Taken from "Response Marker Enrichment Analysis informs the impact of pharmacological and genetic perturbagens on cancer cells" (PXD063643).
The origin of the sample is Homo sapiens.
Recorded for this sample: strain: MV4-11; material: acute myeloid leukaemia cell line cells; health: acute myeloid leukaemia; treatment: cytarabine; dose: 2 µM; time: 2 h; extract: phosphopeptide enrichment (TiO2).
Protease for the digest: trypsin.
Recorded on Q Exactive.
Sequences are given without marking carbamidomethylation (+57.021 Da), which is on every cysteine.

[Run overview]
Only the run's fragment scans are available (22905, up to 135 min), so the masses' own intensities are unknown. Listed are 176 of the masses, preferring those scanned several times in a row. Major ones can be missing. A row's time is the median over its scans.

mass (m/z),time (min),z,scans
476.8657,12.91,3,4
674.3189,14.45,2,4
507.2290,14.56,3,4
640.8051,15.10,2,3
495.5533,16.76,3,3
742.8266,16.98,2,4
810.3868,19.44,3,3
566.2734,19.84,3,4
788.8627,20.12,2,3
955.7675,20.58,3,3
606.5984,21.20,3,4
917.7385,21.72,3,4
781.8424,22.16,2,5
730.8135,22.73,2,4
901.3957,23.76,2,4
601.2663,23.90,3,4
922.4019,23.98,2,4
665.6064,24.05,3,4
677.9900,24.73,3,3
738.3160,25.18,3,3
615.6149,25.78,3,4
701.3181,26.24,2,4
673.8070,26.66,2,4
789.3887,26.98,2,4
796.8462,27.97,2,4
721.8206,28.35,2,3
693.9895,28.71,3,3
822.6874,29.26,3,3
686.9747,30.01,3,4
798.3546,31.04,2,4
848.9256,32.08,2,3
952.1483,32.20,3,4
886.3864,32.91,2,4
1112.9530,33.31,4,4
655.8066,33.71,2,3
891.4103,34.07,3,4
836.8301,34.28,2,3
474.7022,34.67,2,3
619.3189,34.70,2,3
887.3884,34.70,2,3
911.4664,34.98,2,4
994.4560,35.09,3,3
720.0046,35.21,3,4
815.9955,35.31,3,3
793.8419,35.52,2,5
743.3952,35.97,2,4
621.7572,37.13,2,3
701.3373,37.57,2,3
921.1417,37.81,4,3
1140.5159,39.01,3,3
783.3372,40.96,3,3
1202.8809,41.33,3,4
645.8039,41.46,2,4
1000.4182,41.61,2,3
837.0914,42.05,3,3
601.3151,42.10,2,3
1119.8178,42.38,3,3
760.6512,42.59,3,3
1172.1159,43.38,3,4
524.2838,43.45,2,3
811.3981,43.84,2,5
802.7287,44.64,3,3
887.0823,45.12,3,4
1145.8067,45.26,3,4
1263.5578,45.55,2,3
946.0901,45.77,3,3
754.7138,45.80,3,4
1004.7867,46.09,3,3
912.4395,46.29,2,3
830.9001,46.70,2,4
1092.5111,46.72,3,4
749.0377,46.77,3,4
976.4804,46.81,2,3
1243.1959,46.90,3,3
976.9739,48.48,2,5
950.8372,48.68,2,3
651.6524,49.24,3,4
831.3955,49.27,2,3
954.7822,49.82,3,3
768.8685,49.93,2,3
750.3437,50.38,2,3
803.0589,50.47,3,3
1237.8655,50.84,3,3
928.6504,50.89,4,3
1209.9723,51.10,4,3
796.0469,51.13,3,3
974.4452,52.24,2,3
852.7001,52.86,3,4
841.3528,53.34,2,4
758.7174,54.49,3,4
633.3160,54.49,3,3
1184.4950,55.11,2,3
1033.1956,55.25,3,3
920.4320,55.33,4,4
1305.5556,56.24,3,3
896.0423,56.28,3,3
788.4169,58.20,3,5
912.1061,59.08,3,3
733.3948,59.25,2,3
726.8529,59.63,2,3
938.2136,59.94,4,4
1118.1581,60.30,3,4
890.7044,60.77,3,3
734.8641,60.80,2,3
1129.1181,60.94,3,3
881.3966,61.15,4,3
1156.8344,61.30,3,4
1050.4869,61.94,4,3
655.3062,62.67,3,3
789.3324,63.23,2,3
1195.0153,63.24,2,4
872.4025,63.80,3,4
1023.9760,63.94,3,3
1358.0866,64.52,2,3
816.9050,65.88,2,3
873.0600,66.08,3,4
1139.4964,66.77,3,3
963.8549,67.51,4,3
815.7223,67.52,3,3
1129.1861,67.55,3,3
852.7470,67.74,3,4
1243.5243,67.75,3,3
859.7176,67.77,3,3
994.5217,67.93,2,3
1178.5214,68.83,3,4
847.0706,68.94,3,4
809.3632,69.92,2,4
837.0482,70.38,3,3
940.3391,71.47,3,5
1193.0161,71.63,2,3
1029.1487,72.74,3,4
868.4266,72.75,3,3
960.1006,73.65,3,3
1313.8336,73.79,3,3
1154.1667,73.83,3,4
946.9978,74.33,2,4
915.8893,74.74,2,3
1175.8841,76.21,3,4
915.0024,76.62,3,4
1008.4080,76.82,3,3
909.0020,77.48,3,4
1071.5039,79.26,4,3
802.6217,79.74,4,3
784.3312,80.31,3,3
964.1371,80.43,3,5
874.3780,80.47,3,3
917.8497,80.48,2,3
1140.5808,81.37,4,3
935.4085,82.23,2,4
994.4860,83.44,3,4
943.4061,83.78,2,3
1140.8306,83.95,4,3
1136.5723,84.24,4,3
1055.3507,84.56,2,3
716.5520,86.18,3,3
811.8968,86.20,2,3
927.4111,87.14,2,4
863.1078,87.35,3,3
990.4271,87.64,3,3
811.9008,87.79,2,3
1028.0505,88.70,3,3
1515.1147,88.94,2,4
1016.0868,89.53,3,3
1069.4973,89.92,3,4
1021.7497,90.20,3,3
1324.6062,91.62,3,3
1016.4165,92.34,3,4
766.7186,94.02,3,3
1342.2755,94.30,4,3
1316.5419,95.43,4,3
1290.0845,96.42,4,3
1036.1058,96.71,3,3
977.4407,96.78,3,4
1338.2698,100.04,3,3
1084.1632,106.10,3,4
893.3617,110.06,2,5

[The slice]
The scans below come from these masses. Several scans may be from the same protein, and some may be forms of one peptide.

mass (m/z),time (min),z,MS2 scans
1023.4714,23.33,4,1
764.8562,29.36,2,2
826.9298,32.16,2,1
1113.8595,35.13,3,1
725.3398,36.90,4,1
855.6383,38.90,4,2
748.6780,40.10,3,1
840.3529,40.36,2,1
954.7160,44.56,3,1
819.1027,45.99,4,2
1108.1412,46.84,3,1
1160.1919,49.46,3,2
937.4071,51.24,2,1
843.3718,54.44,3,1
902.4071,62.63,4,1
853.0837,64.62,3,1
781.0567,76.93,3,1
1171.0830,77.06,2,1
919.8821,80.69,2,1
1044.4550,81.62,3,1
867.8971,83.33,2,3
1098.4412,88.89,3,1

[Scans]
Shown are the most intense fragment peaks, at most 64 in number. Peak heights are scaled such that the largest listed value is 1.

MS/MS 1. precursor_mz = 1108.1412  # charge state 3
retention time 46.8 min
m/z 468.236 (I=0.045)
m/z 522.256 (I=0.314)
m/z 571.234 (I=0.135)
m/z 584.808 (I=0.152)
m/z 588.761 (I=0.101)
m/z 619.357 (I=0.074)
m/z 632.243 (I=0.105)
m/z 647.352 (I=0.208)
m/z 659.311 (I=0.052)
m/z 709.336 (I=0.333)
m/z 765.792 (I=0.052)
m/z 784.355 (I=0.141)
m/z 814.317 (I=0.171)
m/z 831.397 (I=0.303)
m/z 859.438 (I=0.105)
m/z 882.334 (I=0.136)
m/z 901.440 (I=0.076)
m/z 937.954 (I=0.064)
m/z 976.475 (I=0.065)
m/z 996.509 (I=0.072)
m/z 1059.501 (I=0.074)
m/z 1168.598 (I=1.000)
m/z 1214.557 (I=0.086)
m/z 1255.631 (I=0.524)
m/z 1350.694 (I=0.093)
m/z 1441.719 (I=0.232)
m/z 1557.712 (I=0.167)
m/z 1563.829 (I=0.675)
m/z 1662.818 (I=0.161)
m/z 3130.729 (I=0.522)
Fragment ions:
* 522.256 = y4
* 659.311 = y5
* 901.440 = y7
* 1168.598 = y10
* 584.808 = y10++
* 1255.631 = y11
* 1441.719 = y12
* 996.509 = y8-H2O
* 814.317 = b7-H3PO4
* 571.234 = int(PSAEAD)
* 647.352 = int(PGLELH)
ID: CDDS(ph)PRTPSNTPSAEADWSPGLELHPDYK
Probability: 45%
Could also be: CDDSPRT(ph)PSNTPSAEADWSPGLELHPDYK (prob. 30%); CDDSPRTPSNT(ph)PSAEADWSPGLELHPDYK (prob. 10%)

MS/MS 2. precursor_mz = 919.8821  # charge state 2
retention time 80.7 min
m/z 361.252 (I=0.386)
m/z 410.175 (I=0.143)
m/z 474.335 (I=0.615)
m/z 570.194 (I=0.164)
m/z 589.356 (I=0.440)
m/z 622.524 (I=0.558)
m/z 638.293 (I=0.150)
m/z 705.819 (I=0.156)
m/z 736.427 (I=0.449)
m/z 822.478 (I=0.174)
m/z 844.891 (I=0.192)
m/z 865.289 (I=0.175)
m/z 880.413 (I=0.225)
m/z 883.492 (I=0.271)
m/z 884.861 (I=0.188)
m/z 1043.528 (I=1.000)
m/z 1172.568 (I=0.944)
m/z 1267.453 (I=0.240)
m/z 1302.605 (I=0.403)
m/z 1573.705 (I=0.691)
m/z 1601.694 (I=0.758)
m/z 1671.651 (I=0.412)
Fragment ions:
* 361.252 = y3
* 474.335 = y4
* 589.356 = y5
* 736.427 = y6
* 883.492 = y7
* 1043.528 = y8
* 1172.568 = y9
* 1267.453 = b11-H3PO4
* 410.175 = int(FFD)
ID: APSS(ph)DEECFFDLLTK
Probability: 55%
Could also be: APS(ph)SDEECFFDLLTK (prob. 45%)

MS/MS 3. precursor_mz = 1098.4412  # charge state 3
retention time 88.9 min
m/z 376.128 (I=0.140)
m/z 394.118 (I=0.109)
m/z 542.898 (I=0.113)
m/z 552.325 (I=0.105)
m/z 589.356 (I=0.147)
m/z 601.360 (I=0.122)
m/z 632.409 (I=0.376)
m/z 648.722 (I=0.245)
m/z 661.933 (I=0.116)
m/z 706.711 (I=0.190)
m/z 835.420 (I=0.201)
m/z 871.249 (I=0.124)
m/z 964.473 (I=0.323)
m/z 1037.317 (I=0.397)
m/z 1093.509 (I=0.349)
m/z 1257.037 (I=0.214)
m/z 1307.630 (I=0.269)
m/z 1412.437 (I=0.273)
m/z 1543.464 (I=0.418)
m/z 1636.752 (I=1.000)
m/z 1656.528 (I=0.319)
Fragment ions:
* 589.356 = y5
* 835.420 = y7
* 964.473 = y8
* 1093.509 = y9
* 1307.630 = y11
* 1636.752 = y14
* 1037.317 = b9
* 1412.437 = b12
* 706.711 = b12++
* 1543.464 = b13
* 1656.528 = b14
ID: HADNS(ph)SDTEMEDMIAEETLEEMDSELLK at M+1
Probability: 40%
Could also be: HADNSS(ph)DTEMEDMIAEETLEEMDSELLK at M+1 (prob. 40%); HADNSSDT(ph)EMEDMIAEETLEEMDSELLK at M+1 (prob. 10%)

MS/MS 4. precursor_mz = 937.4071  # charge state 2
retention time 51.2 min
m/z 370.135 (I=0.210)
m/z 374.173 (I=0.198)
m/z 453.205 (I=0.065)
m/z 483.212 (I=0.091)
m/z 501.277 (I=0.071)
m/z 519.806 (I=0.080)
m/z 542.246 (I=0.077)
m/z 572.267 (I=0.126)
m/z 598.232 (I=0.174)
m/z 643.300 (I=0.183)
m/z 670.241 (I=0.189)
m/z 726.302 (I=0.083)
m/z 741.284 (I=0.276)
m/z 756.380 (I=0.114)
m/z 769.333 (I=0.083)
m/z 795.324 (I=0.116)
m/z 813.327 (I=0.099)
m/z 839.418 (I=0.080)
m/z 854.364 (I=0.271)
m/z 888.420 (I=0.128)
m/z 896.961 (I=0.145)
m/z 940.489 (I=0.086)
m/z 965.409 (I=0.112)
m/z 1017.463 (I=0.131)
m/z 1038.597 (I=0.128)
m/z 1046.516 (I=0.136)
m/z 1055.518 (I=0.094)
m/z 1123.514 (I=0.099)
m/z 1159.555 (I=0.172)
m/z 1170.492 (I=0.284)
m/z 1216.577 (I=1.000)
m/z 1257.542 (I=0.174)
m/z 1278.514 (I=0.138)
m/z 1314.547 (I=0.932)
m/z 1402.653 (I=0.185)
Fragment ions:
* 670.241 = y6
* 741.284 = y7
* 854.364 = y8
* 542.246 = y10++
* 1170.492 = y11
* 1257.542 = y12
* 1314.547 = y13
* 374.173 = b3
* 572.267 = y6-H3PO4
* 643.300 = y7-H3PO4
* 756.380 = y8-H3PO4
* 965.409 = y9-NH3
* 483.212 = y9-NH3++
* 1159.555 = y12-H3PO4
* 1216.577 = y13-H3PO4
* 1402.653 = y14-H3PO4
* 888.420 = precursor-H3PO4++
ID: EMLWGSSTQLASDGS(ph)PK
Probability: 90%
Could also be: EMLWGSSTQLAS(ph)DGSPK (prob. 10%)

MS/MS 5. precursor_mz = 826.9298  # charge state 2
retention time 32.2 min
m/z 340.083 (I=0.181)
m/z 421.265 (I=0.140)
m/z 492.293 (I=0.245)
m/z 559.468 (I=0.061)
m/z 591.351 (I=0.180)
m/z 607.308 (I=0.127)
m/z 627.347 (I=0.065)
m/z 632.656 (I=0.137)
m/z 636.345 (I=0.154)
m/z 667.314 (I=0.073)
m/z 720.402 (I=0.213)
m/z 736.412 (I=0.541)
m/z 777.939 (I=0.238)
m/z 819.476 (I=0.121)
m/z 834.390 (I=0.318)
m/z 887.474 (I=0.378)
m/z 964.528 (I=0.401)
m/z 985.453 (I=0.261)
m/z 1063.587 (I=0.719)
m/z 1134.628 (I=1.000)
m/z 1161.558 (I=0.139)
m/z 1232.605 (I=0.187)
Fragment ions:
* 834.390 = y7
* 1161.558 = y10
* 1232.605 = y11
* 492.293 = b5
* 591.351 = b6
* 720.402 = b7
* 819.476 = b8
* 736.412 = y7-H3PO4
* 964.528 = y9-H3PO4
* 1063.587 = y10-H3PO4
* 1134.628 = y11-H3PO4
* 636.345 = y12-H3PO4++
* 777.939 = precursor-H3PO4++
ID: IVAHAVEVPAVQS(ph)PR
Probability: 90%

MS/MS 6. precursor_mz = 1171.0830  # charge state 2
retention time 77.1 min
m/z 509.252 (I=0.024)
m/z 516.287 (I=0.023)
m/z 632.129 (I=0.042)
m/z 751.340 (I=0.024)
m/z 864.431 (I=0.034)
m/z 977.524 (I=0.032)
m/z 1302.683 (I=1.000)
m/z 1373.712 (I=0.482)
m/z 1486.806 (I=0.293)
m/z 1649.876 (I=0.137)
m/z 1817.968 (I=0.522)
Fragment ions:
* 509.252 = y4
* 751.340 = y6
* 864.431 = y7
* 977.524 = y8
* 1302.683 = y11
* 1373.712 = y12
* 1486.806 = y13
* 1649.876 = y14
* 1817.968 = y16
* 516.287 = int(PAYLA)
ID: SVVGT(ph)PAYLAPEVLLNQGYNR
Probability: 45%
Could also be: S(ph)VVGTPAYLAPEVLLNQGYNR (prob. 45%)

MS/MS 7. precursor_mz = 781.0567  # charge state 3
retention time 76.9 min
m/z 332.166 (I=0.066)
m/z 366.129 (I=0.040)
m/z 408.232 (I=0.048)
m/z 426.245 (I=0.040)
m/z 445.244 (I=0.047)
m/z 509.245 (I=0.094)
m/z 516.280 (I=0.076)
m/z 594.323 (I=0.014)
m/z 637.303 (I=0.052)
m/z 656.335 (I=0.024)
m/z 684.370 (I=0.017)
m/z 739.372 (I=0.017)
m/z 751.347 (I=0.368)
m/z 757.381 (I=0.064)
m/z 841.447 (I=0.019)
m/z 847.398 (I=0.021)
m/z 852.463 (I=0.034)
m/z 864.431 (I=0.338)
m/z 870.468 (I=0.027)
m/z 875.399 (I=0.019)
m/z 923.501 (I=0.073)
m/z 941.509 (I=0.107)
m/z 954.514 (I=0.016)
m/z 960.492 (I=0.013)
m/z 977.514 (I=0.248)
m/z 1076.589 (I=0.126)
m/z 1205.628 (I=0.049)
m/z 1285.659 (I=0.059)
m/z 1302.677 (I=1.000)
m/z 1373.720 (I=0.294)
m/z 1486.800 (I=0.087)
Fragment ions:
* 509.245 = y4
* 637.303 = y5
* 751.347 = y6
* 864.431 = y7
* 977.514 = y8
* 1076.589 = y9
* 1205.628 = y10
* 1302.677 = y11
* 1373.720 = y12
* 1486.800 = y13
* 847.398 = y7-NH3
* 960.492 = y8-NH3
* 1285.659 = y11-NH3
* 594.323 = b7-H3PO4
* 757.381 = b8-H3PO4
* 870.468 = b9-H3PO4
* 941.509 = b10-H3PO4
* 445.244 = int(PAYL)
* 516.280 = int(PAYLA)
ID: SVVGT(ph)PAYLAPEVLLNQGYNR
Probability: 70%
Could also be: S(ph)VVGTPAYLAPEVLLNQGYNR (prob. 30%)

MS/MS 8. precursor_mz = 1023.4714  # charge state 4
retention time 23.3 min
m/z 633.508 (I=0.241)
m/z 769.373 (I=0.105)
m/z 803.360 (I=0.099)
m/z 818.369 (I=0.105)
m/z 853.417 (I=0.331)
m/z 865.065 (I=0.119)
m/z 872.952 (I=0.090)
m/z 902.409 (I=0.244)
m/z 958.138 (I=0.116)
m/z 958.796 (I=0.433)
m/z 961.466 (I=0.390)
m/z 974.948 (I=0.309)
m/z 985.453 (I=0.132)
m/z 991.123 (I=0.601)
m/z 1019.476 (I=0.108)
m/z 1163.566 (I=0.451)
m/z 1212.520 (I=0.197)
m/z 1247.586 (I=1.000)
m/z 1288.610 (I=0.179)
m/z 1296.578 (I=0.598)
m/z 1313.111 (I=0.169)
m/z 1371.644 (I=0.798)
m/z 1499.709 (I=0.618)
Fragment ions:
* 961.466 = y9
* 1163.566 = y11
* 902.409 = y17++
* 1212.520 = y23++
* 1296.578 = y25++
* 818.369 = b7
* 1371.644 = b12
* 1499.709 = b13
* 769.373 = y15-H3PO4++
* 853.417 = y17-H3PO4++
* 1247.586 = y25-H3PO4++
ID: TQSEESRPQSLQQPATSTTETPAS(ph)PAHTTPQTQSTSGR
Probability: 45%
Could also be: TQSEESRPQSLQQPATSTTETPASPAHTT(ph)PQTQSTSGR (prob. 10%)

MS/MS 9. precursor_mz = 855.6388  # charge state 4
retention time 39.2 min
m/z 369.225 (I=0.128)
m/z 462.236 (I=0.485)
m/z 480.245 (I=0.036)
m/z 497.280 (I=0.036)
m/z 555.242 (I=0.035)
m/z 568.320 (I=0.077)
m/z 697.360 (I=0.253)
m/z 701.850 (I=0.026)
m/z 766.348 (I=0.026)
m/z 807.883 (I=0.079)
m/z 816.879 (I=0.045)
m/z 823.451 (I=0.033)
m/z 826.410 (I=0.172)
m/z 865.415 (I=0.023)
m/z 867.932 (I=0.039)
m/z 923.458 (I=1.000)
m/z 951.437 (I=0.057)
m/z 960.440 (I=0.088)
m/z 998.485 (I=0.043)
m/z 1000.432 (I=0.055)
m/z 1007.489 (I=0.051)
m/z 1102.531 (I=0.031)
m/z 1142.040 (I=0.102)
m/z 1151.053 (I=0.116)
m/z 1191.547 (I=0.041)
Fragment ions:
* 369.225 = y3
* 497.280 = y4
* 568.320 = y5
* 697.360 = y6
* 826.410 = y7
* 923.458 = y8
* 462.236 = y8++
* 701.850 = y13++
* 1191.547 = y11-NH3
* 766.348 = b9-H3PO4
* 960.440 = b20-H3PO4++
* 1000.432 = b20-H2O++
* 480.245 = int(PPEGV)
* 555.242 = int(PEEAQ)
ID: GTEPS(ph)PGGTPQPSRPVS(ph)PAGPPEGVPEEAQPPR
Probability: 40%
Could also be: GTEPSPGGT(ph)PQPSRPVS(ph)PAGPPEGVPEEAQPPR (prob. 15%); GTEPS(ph)PGGTPQPS(ph)RPVSPAGPPEGVPEEAQPPR (prob. 5%); GT(ph)EPSPGGTPQPSRPVS(ph)PAGPPEGVPEEAQPPR (prob. 5%)

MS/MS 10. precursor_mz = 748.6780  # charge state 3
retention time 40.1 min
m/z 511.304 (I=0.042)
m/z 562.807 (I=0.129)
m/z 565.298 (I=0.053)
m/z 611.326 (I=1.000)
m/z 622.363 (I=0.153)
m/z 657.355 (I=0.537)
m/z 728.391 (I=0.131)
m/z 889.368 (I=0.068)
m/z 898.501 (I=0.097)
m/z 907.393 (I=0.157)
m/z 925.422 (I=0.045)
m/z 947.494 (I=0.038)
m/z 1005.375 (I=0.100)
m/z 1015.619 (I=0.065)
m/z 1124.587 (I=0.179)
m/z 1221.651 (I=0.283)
Fragment ions:
* 657.355 = y7
* 728.391 = y8
* 898.501 = y10
* 1124.587 = y12
* 562.807 = y12++
* 1221.651 = y13
* 611.326 = y13++
* 1005.375 = b11-H2O
* 565.298 = int(PPEGLA)
ID: SQGGGDGVS(ph)PTPPEGLAPGVEAGK
Probability: 45%
Could also be: S(ph)QGGGDGVSPTPPEGLAPGVEAGK (prob. 10%)

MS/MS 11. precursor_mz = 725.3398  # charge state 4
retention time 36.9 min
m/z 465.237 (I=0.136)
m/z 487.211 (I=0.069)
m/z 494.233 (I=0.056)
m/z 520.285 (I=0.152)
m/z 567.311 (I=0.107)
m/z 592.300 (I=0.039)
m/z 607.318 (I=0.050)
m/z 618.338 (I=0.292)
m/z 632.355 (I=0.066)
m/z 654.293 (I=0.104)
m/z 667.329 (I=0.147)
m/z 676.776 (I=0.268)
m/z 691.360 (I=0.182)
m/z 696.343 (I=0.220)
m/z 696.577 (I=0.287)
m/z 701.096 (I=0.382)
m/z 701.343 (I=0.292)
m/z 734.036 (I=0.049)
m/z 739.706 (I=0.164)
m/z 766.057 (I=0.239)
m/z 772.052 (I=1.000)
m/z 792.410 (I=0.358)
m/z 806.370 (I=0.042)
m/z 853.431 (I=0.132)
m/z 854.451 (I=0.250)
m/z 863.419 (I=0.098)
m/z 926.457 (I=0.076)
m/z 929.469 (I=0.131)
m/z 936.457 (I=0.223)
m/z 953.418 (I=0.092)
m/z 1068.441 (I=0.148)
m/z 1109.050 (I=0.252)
Fragment ions:
* 592.300 = y5
* 691.360 = y6
* 792.410 = y7
* 929.469 = y8
* 465.237 = y8++
* 1109.050 = y19++
* 739.706 = y19+++
* 772.052 = y20+++
* 487.211 = b5-H3PO4
* 806.370 = b15-H3PO4++
* 936.457 = b17-H3PO4++
ID: S(ph)SDSKPPSCSERPLTLFHTVQSTEK
Probability: 30%
Could also be: SSDS(ph)KPPSCSERPLTLFHTVQSTEK (prob. 25%); SS(ph)DSKPPSCSERPLTLFHTVQSTEK (prob. 25%)

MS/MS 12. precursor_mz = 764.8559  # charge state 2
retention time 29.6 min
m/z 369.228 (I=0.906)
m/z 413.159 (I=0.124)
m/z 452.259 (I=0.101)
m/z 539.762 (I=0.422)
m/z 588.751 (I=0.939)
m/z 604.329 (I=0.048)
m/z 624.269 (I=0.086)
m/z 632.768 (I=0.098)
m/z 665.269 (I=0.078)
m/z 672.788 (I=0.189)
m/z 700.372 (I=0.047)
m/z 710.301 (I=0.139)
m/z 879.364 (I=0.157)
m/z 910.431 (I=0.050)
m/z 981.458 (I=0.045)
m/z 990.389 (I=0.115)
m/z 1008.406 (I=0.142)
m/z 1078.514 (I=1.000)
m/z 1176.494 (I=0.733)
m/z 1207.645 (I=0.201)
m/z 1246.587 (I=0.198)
Fragment ions:
* 369.228 = y3
* 665.269 = y5
* 879.364 = y7
* 1008.406 = y8
* 1176.494 = y10
* 588.751 = y10++
* 624.269 = y11++
* 672.788 = y12++
* 452.259 = y4-H3PO4
* 910.431 = y8-H3PO4
* 990.389 = y8-H2O
* 981.458 = y9-H3PO4
* 1078.514 = y10-H3PO4
* 539.762 = y10-H3PO4++
ID: IAPAPAEDVDT(ph)PPR
Probability: 99%

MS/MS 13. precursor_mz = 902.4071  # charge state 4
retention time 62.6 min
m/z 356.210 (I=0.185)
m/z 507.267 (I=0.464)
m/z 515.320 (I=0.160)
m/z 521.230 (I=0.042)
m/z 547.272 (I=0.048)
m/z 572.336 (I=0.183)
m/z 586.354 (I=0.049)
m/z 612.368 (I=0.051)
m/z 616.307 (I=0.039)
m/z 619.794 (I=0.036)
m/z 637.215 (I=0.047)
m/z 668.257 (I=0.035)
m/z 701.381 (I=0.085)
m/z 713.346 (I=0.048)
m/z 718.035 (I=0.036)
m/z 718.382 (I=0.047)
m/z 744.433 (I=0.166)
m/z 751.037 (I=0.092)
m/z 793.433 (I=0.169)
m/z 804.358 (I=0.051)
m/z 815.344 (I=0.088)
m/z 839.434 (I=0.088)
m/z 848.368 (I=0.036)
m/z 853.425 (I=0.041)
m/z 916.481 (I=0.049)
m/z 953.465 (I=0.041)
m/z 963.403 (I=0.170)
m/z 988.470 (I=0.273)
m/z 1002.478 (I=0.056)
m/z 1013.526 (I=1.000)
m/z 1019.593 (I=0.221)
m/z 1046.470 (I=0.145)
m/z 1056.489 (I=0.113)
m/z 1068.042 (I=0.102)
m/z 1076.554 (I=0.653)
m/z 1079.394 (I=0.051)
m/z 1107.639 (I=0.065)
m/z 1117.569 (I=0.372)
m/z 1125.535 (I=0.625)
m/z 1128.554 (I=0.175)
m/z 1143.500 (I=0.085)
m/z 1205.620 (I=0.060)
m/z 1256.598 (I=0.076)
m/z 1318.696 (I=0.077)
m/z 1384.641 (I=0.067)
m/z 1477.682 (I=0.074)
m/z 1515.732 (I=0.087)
Fragment ions:
* 515.320 = y5
* 572.336 = y6
* 701.381 = y7
* 916.481 = y9
* 1013.526 = y10
* 507.267 = y10++
* 1128.554 = y11
* 1046.470 = y20++
* 815.344 = b8
* 1056.489 = b10
* 1143.500 = b11
* 1256.598 = b12
* 1384.641 = b13
* 1477.682 = y14-H2O
ID: EVDPSTGELQSLQMPESEGPSS(ph)LDPSQEGPTGLK
Probability: 40%
Could also be: EVDPSTGELQSLQMPES(ph)EGPSSLDPSQEGPTGLK (prob. 25%); EVDPSTGELQSLQMPESEGPS(ph)SLDPSQEGPTGLK (prob. 25%)

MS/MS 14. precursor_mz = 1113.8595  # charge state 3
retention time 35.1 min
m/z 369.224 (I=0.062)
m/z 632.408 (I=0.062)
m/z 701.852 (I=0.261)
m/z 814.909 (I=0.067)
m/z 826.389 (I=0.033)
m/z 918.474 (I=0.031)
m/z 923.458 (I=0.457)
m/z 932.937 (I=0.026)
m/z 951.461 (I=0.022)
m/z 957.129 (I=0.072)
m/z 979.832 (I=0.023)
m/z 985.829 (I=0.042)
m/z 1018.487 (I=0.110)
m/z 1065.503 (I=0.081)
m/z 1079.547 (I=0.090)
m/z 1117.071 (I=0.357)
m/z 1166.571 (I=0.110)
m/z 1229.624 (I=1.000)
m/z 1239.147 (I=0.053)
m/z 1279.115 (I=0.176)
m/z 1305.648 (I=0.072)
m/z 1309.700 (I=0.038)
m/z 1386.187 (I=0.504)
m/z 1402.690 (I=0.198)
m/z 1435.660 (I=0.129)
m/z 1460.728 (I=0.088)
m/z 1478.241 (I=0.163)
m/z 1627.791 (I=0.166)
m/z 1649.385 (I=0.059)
Fragment ions:
* 369.224 = y3
* 923.458 = y8
* 1079.547 = y10
* 1305.648 = y12
* 1402.690 = y13
* 701.852 = y13++
* 1627.791 = y16
* 1065.503 = y20-NH3++
* 1117.071 = y22-H3PO4++
* 1229.624 = y24-H3PO4++
ID: GTEPSPGGTPQPSRPVS(ph)PAGPPEGVPEEAQPPR
Probability: 75%
Could also be: GTEPSPGGTPQPS(ph)RPVSPAGPPEGVPEEAQPPR (prob. 15%)

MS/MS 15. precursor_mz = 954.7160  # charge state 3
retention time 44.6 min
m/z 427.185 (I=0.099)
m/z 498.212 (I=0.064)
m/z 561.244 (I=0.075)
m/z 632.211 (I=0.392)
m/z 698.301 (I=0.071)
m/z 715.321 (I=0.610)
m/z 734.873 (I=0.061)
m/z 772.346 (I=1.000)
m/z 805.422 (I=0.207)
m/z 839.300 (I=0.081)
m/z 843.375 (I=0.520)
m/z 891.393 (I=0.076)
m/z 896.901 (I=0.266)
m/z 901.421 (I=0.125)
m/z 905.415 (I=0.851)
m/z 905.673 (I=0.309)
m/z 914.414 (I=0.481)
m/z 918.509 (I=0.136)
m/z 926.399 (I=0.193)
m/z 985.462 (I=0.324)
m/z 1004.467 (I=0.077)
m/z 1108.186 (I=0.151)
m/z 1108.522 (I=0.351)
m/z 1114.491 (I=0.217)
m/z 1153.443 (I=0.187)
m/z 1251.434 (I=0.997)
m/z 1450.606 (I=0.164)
Fragment ions:
* 561.244 = y4
* 715.321 = y6
* 772.346 = y7
* 843.375 = y8
* 914.414 = y9
* 985.462 = y10
* 1114.491 = y11
* 698.301 = b5
* 1251.434 = b9
* 839.300 = b13++
* 1153.443 = b9-H3PO4
* 1450.606 = b12-H3PO4
ID: RFSFCCS(ph)PEPEAEAEAAAGPGPCER
Probability: 85%
Could also be: RFS(ph)FCCSPEPEAEAEAAAGPGPCER (prob. 5%)

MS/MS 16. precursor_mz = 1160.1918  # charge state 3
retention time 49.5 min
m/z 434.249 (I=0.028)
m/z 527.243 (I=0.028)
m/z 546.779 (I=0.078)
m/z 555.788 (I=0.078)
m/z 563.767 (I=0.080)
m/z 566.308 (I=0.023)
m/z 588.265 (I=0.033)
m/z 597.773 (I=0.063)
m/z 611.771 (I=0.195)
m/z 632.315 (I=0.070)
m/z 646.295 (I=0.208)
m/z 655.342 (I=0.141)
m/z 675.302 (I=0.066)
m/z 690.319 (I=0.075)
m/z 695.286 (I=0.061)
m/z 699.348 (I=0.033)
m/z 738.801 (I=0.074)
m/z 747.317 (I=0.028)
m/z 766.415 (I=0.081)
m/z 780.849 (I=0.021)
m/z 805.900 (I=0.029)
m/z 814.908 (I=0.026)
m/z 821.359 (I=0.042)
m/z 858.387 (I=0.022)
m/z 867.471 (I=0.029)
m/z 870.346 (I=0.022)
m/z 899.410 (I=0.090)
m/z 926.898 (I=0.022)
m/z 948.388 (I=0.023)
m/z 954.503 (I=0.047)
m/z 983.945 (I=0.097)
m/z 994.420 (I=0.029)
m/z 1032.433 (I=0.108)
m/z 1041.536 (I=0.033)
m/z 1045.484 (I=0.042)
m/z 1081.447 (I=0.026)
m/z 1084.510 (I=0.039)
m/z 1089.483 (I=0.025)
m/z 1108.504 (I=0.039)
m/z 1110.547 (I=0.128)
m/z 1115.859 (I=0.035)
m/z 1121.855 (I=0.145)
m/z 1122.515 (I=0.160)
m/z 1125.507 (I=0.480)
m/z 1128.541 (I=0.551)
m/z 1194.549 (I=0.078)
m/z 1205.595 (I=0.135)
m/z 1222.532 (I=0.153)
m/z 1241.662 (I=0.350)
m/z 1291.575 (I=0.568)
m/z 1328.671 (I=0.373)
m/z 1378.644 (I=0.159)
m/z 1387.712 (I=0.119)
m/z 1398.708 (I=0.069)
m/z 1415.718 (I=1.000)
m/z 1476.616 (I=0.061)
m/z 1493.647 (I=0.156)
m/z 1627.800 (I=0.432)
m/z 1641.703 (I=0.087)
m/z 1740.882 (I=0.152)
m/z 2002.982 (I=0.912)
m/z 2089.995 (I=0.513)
Fragment ions:
* 527.243 = y4
* 655.342 = y5
* 899.410 = y7
* 1125.507 = y9
* 695.286 = y11++
* 738.801 = y12++
* 1032.433 = y17++
* 566.308 = b5
* 766.415 = b7
* 867.471 = b8
* 954.503 = b9
* 1041.536 = b10
* 1241.662 = b12
* 1328.671 = b13
* 1415.718 = b14
* 1627.800 = b16
* 1740.882 = b17
* 2002.982 = b19
* 2089.995 = b20
* 1194.549 = y10-H3PO4
* 597.773 = y10-H3PO4++
* 1291.575 = y11-H3PO4
* 646.295 = y11-H3PO4++
* 1493.647 = y13-H3PO4
* 747.317 = y13-H3PO4++
* 1110.547 = b11-H2O
* 555.788 = b11-H2O++
* 1398.708 = b14-NH3
* 699.348 = b14-H2O++
* 805.900 = b16-NH3++
* 1128.541 = b22-H3PO4++
* 588.265 = int(PDIFD)
* 675.302 = int(PDIFDS)
ID: RPPSQSLTSSSLSSPDIFDSPS(ph)PEEDKEEHI
Probability: 99%

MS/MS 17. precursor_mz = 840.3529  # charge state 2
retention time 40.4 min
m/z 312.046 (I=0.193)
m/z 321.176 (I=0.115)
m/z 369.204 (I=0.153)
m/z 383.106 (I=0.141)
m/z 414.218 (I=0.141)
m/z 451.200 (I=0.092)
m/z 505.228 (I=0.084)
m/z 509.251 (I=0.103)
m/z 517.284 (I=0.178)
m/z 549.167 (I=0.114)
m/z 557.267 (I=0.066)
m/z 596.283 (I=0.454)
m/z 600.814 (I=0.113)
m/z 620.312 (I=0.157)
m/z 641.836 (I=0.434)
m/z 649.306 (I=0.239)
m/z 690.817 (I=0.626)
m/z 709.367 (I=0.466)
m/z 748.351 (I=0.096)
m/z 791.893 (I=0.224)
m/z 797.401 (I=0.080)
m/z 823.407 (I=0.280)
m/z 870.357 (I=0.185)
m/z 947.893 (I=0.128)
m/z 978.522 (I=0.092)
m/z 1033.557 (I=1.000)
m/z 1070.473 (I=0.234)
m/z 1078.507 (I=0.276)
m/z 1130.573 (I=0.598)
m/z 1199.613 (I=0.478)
Fragment ions:
* 321.176 = y3
* 509.251 = y5
* 596.283 = y6
* 709.367 = y7
* 823.407 = y8
* 1033.557 = y10
* 517.284 = y10++
* 649.306 = y12++
* 1199.613 = y12-H3PO4
* 690.817 = y13-H3PO4++
* 549.167 = b5-H3PO4
ID: SNT(ph)PS(ph)PLNLSSTSSK
Probability: 95%

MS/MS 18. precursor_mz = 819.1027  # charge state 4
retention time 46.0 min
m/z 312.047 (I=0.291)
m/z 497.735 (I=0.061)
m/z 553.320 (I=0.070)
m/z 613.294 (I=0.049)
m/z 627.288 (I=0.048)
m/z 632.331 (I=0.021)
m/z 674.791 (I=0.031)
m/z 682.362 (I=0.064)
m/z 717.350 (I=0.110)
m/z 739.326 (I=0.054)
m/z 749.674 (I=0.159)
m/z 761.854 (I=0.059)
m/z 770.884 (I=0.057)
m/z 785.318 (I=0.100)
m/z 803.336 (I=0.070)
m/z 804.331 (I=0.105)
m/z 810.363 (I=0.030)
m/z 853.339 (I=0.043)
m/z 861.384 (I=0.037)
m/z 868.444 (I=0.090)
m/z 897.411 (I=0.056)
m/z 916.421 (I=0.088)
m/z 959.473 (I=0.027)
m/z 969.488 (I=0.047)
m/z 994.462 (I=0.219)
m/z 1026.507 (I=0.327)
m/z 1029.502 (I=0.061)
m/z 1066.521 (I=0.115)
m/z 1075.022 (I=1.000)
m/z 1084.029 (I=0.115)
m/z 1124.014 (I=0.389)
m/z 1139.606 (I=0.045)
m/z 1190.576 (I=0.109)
Fragment ions:
* 553.320 = y4
* 682.362 = y5
* 868.444 = y6
* 969.488 = y7
* 1026.507 = y8
* 1139.606 = y9
* 674.791 = b12-H3PO4++
ID: AVQQHQHGYDS(ph)DEEVDSELGTWEHQLR
Probability: 45%
Could also be: AVQQHQHGYDSDEEVDS(ph)ELGTWEHQLR (prob. 25%); AVQQHQHGY(ph)DSDEEVDSELGTWEHQLR (prob. 15%)

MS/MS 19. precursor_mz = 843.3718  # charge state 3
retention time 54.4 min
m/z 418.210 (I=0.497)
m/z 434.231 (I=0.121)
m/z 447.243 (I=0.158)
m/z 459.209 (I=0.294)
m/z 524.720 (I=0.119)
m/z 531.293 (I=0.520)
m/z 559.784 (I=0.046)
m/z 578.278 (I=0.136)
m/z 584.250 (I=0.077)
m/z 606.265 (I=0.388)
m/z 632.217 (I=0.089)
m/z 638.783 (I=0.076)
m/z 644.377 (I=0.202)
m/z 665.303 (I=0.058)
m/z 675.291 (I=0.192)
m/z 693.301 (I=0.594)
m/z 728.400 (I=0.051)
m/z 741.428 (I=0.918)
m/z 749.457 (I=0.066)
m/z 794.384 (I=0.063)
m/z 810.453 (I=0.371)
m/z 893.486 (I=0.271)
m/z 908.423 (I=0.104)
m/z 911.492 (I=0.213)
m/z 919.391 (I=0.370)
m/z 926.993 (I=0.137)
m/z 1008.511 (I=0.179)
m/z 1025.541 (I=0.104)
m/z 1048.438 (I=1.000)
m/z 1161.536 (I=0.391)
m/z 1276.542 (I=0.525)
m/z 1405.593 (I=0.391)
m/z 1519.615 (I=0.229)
Fragment ions:
* 418.210 = y4
* 531.293 = y5
* 644.377 = y6
* 741.428 = y7
* 908.423 = y8
* 606.265 = b5
* 693.301 = b6
* 919.391 = b8
* 1048.438 = b9
* 524.720 = b9++
* 1161.536 = b10
* 1276.542 = b11
* 638.783 = b11++
* 1405.593 = b12
* 1519.615 = b13
* 810.453 = y8-H3PO4
* 911.492 = y9-H3PO4
* 1025.541 = y10-H3PO4
* 675.291 = b6-H2O
* 665.303 = a6
ID: ASYHFSPEELDENTS(ph)PLLGDAR
Probability: 99%

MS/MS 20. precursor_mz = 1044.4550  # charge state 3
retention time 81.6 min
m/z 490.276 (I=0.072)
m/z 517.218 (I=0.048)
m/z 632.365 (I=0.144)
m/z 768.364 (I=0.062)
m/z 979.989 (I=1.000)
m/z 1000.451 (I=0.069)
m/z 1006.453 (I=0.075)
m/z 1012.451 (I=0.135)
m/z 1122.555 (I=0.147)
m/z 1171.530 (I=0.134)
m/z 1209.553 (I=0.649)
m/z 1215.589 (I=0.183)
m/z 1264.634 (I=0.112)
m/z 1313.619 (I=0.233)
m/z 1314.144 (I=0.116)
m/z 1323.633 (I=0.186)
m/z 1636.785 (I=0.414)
Fragment ions:
* 490.276 = y4
* 1209.553 = y10
* 1636.785 = y13
* 979.989 = y16++
* 1313.619 = y23++
* 1006.453 = y8-NH3
* 1264.634 = y23-H3PO4++
ID: S(ph)PGSPVGEGTGS(ph)PPKWQIGEQEFEALMR
Probability: 20%
Could also be: SPGS(ph)PVGEGTGS(ph)PPKWQIGEQEFEALMR (prob. 15%); S(ph)PGS(ph)PVGEGTGSPPKWQIGEQEFEALMR (prob. 15%)

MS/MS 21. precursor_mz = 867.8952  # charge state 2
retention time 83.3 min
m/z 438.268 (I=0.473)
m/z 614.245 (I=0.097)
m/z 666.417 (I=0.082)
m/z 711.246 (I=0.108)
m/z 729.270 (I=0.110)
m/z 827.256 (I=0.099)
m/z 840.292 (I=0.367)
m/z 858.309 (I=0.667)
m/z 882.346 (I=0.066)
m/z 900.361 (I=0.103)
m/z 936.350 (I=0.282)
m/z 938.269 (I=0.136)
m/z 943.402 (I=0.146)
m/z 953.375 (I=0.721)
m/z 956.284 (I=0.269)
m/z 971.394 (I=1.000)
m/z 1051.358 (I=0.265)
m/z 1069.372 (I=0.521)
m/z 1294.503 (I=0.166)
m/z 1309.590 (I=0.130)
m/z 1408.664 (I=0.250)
Fragment ions:
* 666.417 = y6
* 827.256 = b7
* 956.284 = b8
* 1069.372 = b9
* 1294.503 = b11
* 614.245 = b6-H3PO4
* 729.270 = b7-H3PO4
* 858.309 = b8-H3PO4
* 938.269 = b8-H2O
* 971.394 = b9-H3PO4
* 1051.358 = b9-H2O
* 1309.590 = b12-H3PO4
* 1408.664 = b13-H3PO4
* 438.268 = int(PQLV)
ID: ATNES(ph)EDEIPQLVPI
Probability: 70%
Could also be: AT(ph)NESEDEIPQLVPI (prob. 25%)

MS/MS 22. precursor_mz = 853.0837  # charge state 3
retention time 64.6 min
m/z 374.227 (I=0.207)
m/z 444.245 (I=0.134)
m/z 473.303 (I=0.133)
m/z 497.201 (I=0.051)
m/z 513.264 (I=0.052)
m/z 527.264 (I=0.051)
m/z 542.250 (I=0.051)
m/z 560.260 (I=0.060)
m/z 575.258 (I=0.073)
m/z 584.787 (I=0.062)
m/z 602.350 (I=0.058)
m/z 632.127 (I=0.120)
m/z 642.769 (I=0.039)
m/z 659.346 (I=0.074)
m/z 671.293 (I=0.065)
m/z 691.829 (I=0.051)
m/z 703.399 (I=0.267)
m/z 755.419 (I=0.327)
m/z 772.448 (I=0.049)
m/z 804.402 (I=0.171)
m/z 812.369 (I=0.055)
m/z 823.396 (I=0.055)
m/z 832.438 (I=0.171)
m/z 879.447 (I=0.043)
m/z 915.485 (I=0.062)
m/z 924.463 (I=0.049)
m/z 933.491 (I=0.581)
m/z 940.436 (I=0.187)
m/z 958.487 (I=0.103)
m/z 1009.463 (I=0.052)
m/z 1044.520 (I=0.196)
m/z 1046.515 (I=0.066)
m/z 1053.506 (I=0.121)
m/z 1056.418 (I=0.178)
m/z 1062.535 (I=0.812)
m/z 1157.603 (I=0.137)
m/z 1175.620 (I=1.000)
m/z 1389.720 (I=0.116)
Fragment ions:
* 473.303 = y4
* 602.350 = y5
* 703.399 = y6
* 832.438 = y7
* 933.491 = y8
* 1062.535 = y9
* 1175.620 = y10
* 444.245 = b4
* 1056.418 = b9
* 915.485 = y8-H2O
* 1044.520 = y9-H2O
* 1157.603 = y10-H2O
* 513.264 = b5-H3PO4
ID: LTQTS(ph)STEQLNVLETETEVLNK
Probability: 30%
Could also be: LTQTSS(ph)TEQLNVLETETEVLNK (prob. 30%); LTQTSST(ph)EQLNVLETETEVLNK (prob. 25%)

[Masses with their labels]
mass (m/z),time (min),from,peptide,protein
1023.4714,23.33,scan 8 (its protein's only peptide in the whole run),TQSEESRPQSLQQPATSTTETPAS(ph)PAHTTPQTQSTSGR (only a guess),"ATF2, if the peptide is right (rests on one peptide)"
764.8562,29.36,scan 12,IAPAPAEDVDT(ph)PPR,EZH2
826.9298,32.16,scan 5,IVAHAVEVPAVQS(ph)PR,CDCA5
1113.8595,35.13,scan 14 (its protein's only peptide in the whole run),GTEPSPGGTPQPSRPVS(ph)PAGPPEGVPEEAQPPR (site uncertain),BCL7C (rests on one peptide)
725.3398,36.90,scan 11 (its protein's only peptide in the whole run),S(ph)SDSKPPSCSERPLTLFHTVQSTEK (site uncertain),ARHGAP26 (rests on one peptide)
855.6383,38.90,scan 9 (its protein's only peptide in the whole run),GTEPS(ph)PGGTPQPSRPVS(ph)PAGPPEGVPEEAQPPR (only a guess),"BCL7C, if the peptide is right (rests on one peptide)"
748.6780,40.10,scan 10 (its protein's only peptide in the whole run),SQGGGDGVS(ph)PTPPEGLAPGVEAGK (only a guess),"ABR, if the peptide is right (rests on one peptide)"
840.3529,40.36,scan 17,SNT(ph)PS(ph)PLNLSSTSSK,ZEB2
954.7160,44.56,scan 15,RFSFCCS(ph)PEPEAEAEAAAGPGPCER (site uncertain),SQSTM1
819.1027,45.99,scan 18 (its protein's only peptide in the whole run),AVQQHQHGYDS(ph)DEEVDSELGTWEHQLR (site uncertain),SUGP1 (rests on one peptide)
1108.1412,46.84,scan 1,CDDS(ph)PRTPSNTPSAEADWSPGLELHPDYK (site uncertain),SAMHD1
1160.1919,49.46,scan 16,RPPSQSLTSSSLSSPDIFDSPS(ph)PEEDKEEHI,SH3KBP1
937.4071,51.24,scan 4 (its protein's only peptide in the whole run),EMLWGSSTQLASDGS(ph)PK (site uncertain),DOCK11 (rests on one peptide)
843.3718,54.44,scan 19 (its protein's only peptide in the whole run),ASYHFSPEELDENTS(ph)PLLGDAR,TACC1 (rests on one peptide)
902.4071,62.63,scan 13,EVDPSTGELQSLQMPESEGPSS(ph)LDPSQEGPTGLK (site uncertain),SQSTM1
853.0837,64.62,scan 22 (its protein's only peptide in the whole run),LTQTS(ph)STEQLNVLETETEVLNK (site uncertain),WDR44 (rests on one peptide)
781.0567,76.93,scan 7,SVVGT(ph)PAYLAPEVLLNQGYNR (site uncertain),PRKD2
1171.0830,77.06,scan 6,SVVGT(ph)PAYLAPEVLLNQGYNR (site uncertain),PRKD2
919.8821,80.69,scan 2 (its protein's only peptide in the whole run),APSS(ph)DEECFFDLLTK (site uncertain),GPSM1 (rests on one peptide)
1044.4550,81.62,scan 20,S(ph)PGSPVGEGTGS(ph)PPKWQIGEQEFEALMR (only a guess),"ADD1, if the peptide is right"
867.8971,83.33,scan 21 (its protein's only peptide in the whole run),ATNES(ph)EDEIPQLVPI (site uncertain),RSL1D1 (rests on one peptide)
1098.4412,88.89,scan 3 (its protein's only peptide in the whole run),HADNS(ph)SDTEMEDMIAEETLEEMDSELLK at M+1 (site uncertain),PHC3 (rests on one peptide)

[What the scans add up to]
- Scans 13 and 15: 2 peptides of Sequestosome-1 (SQSTM1, Q13501). These scans cover residues 22-46 and 345-378 of its 440 residues.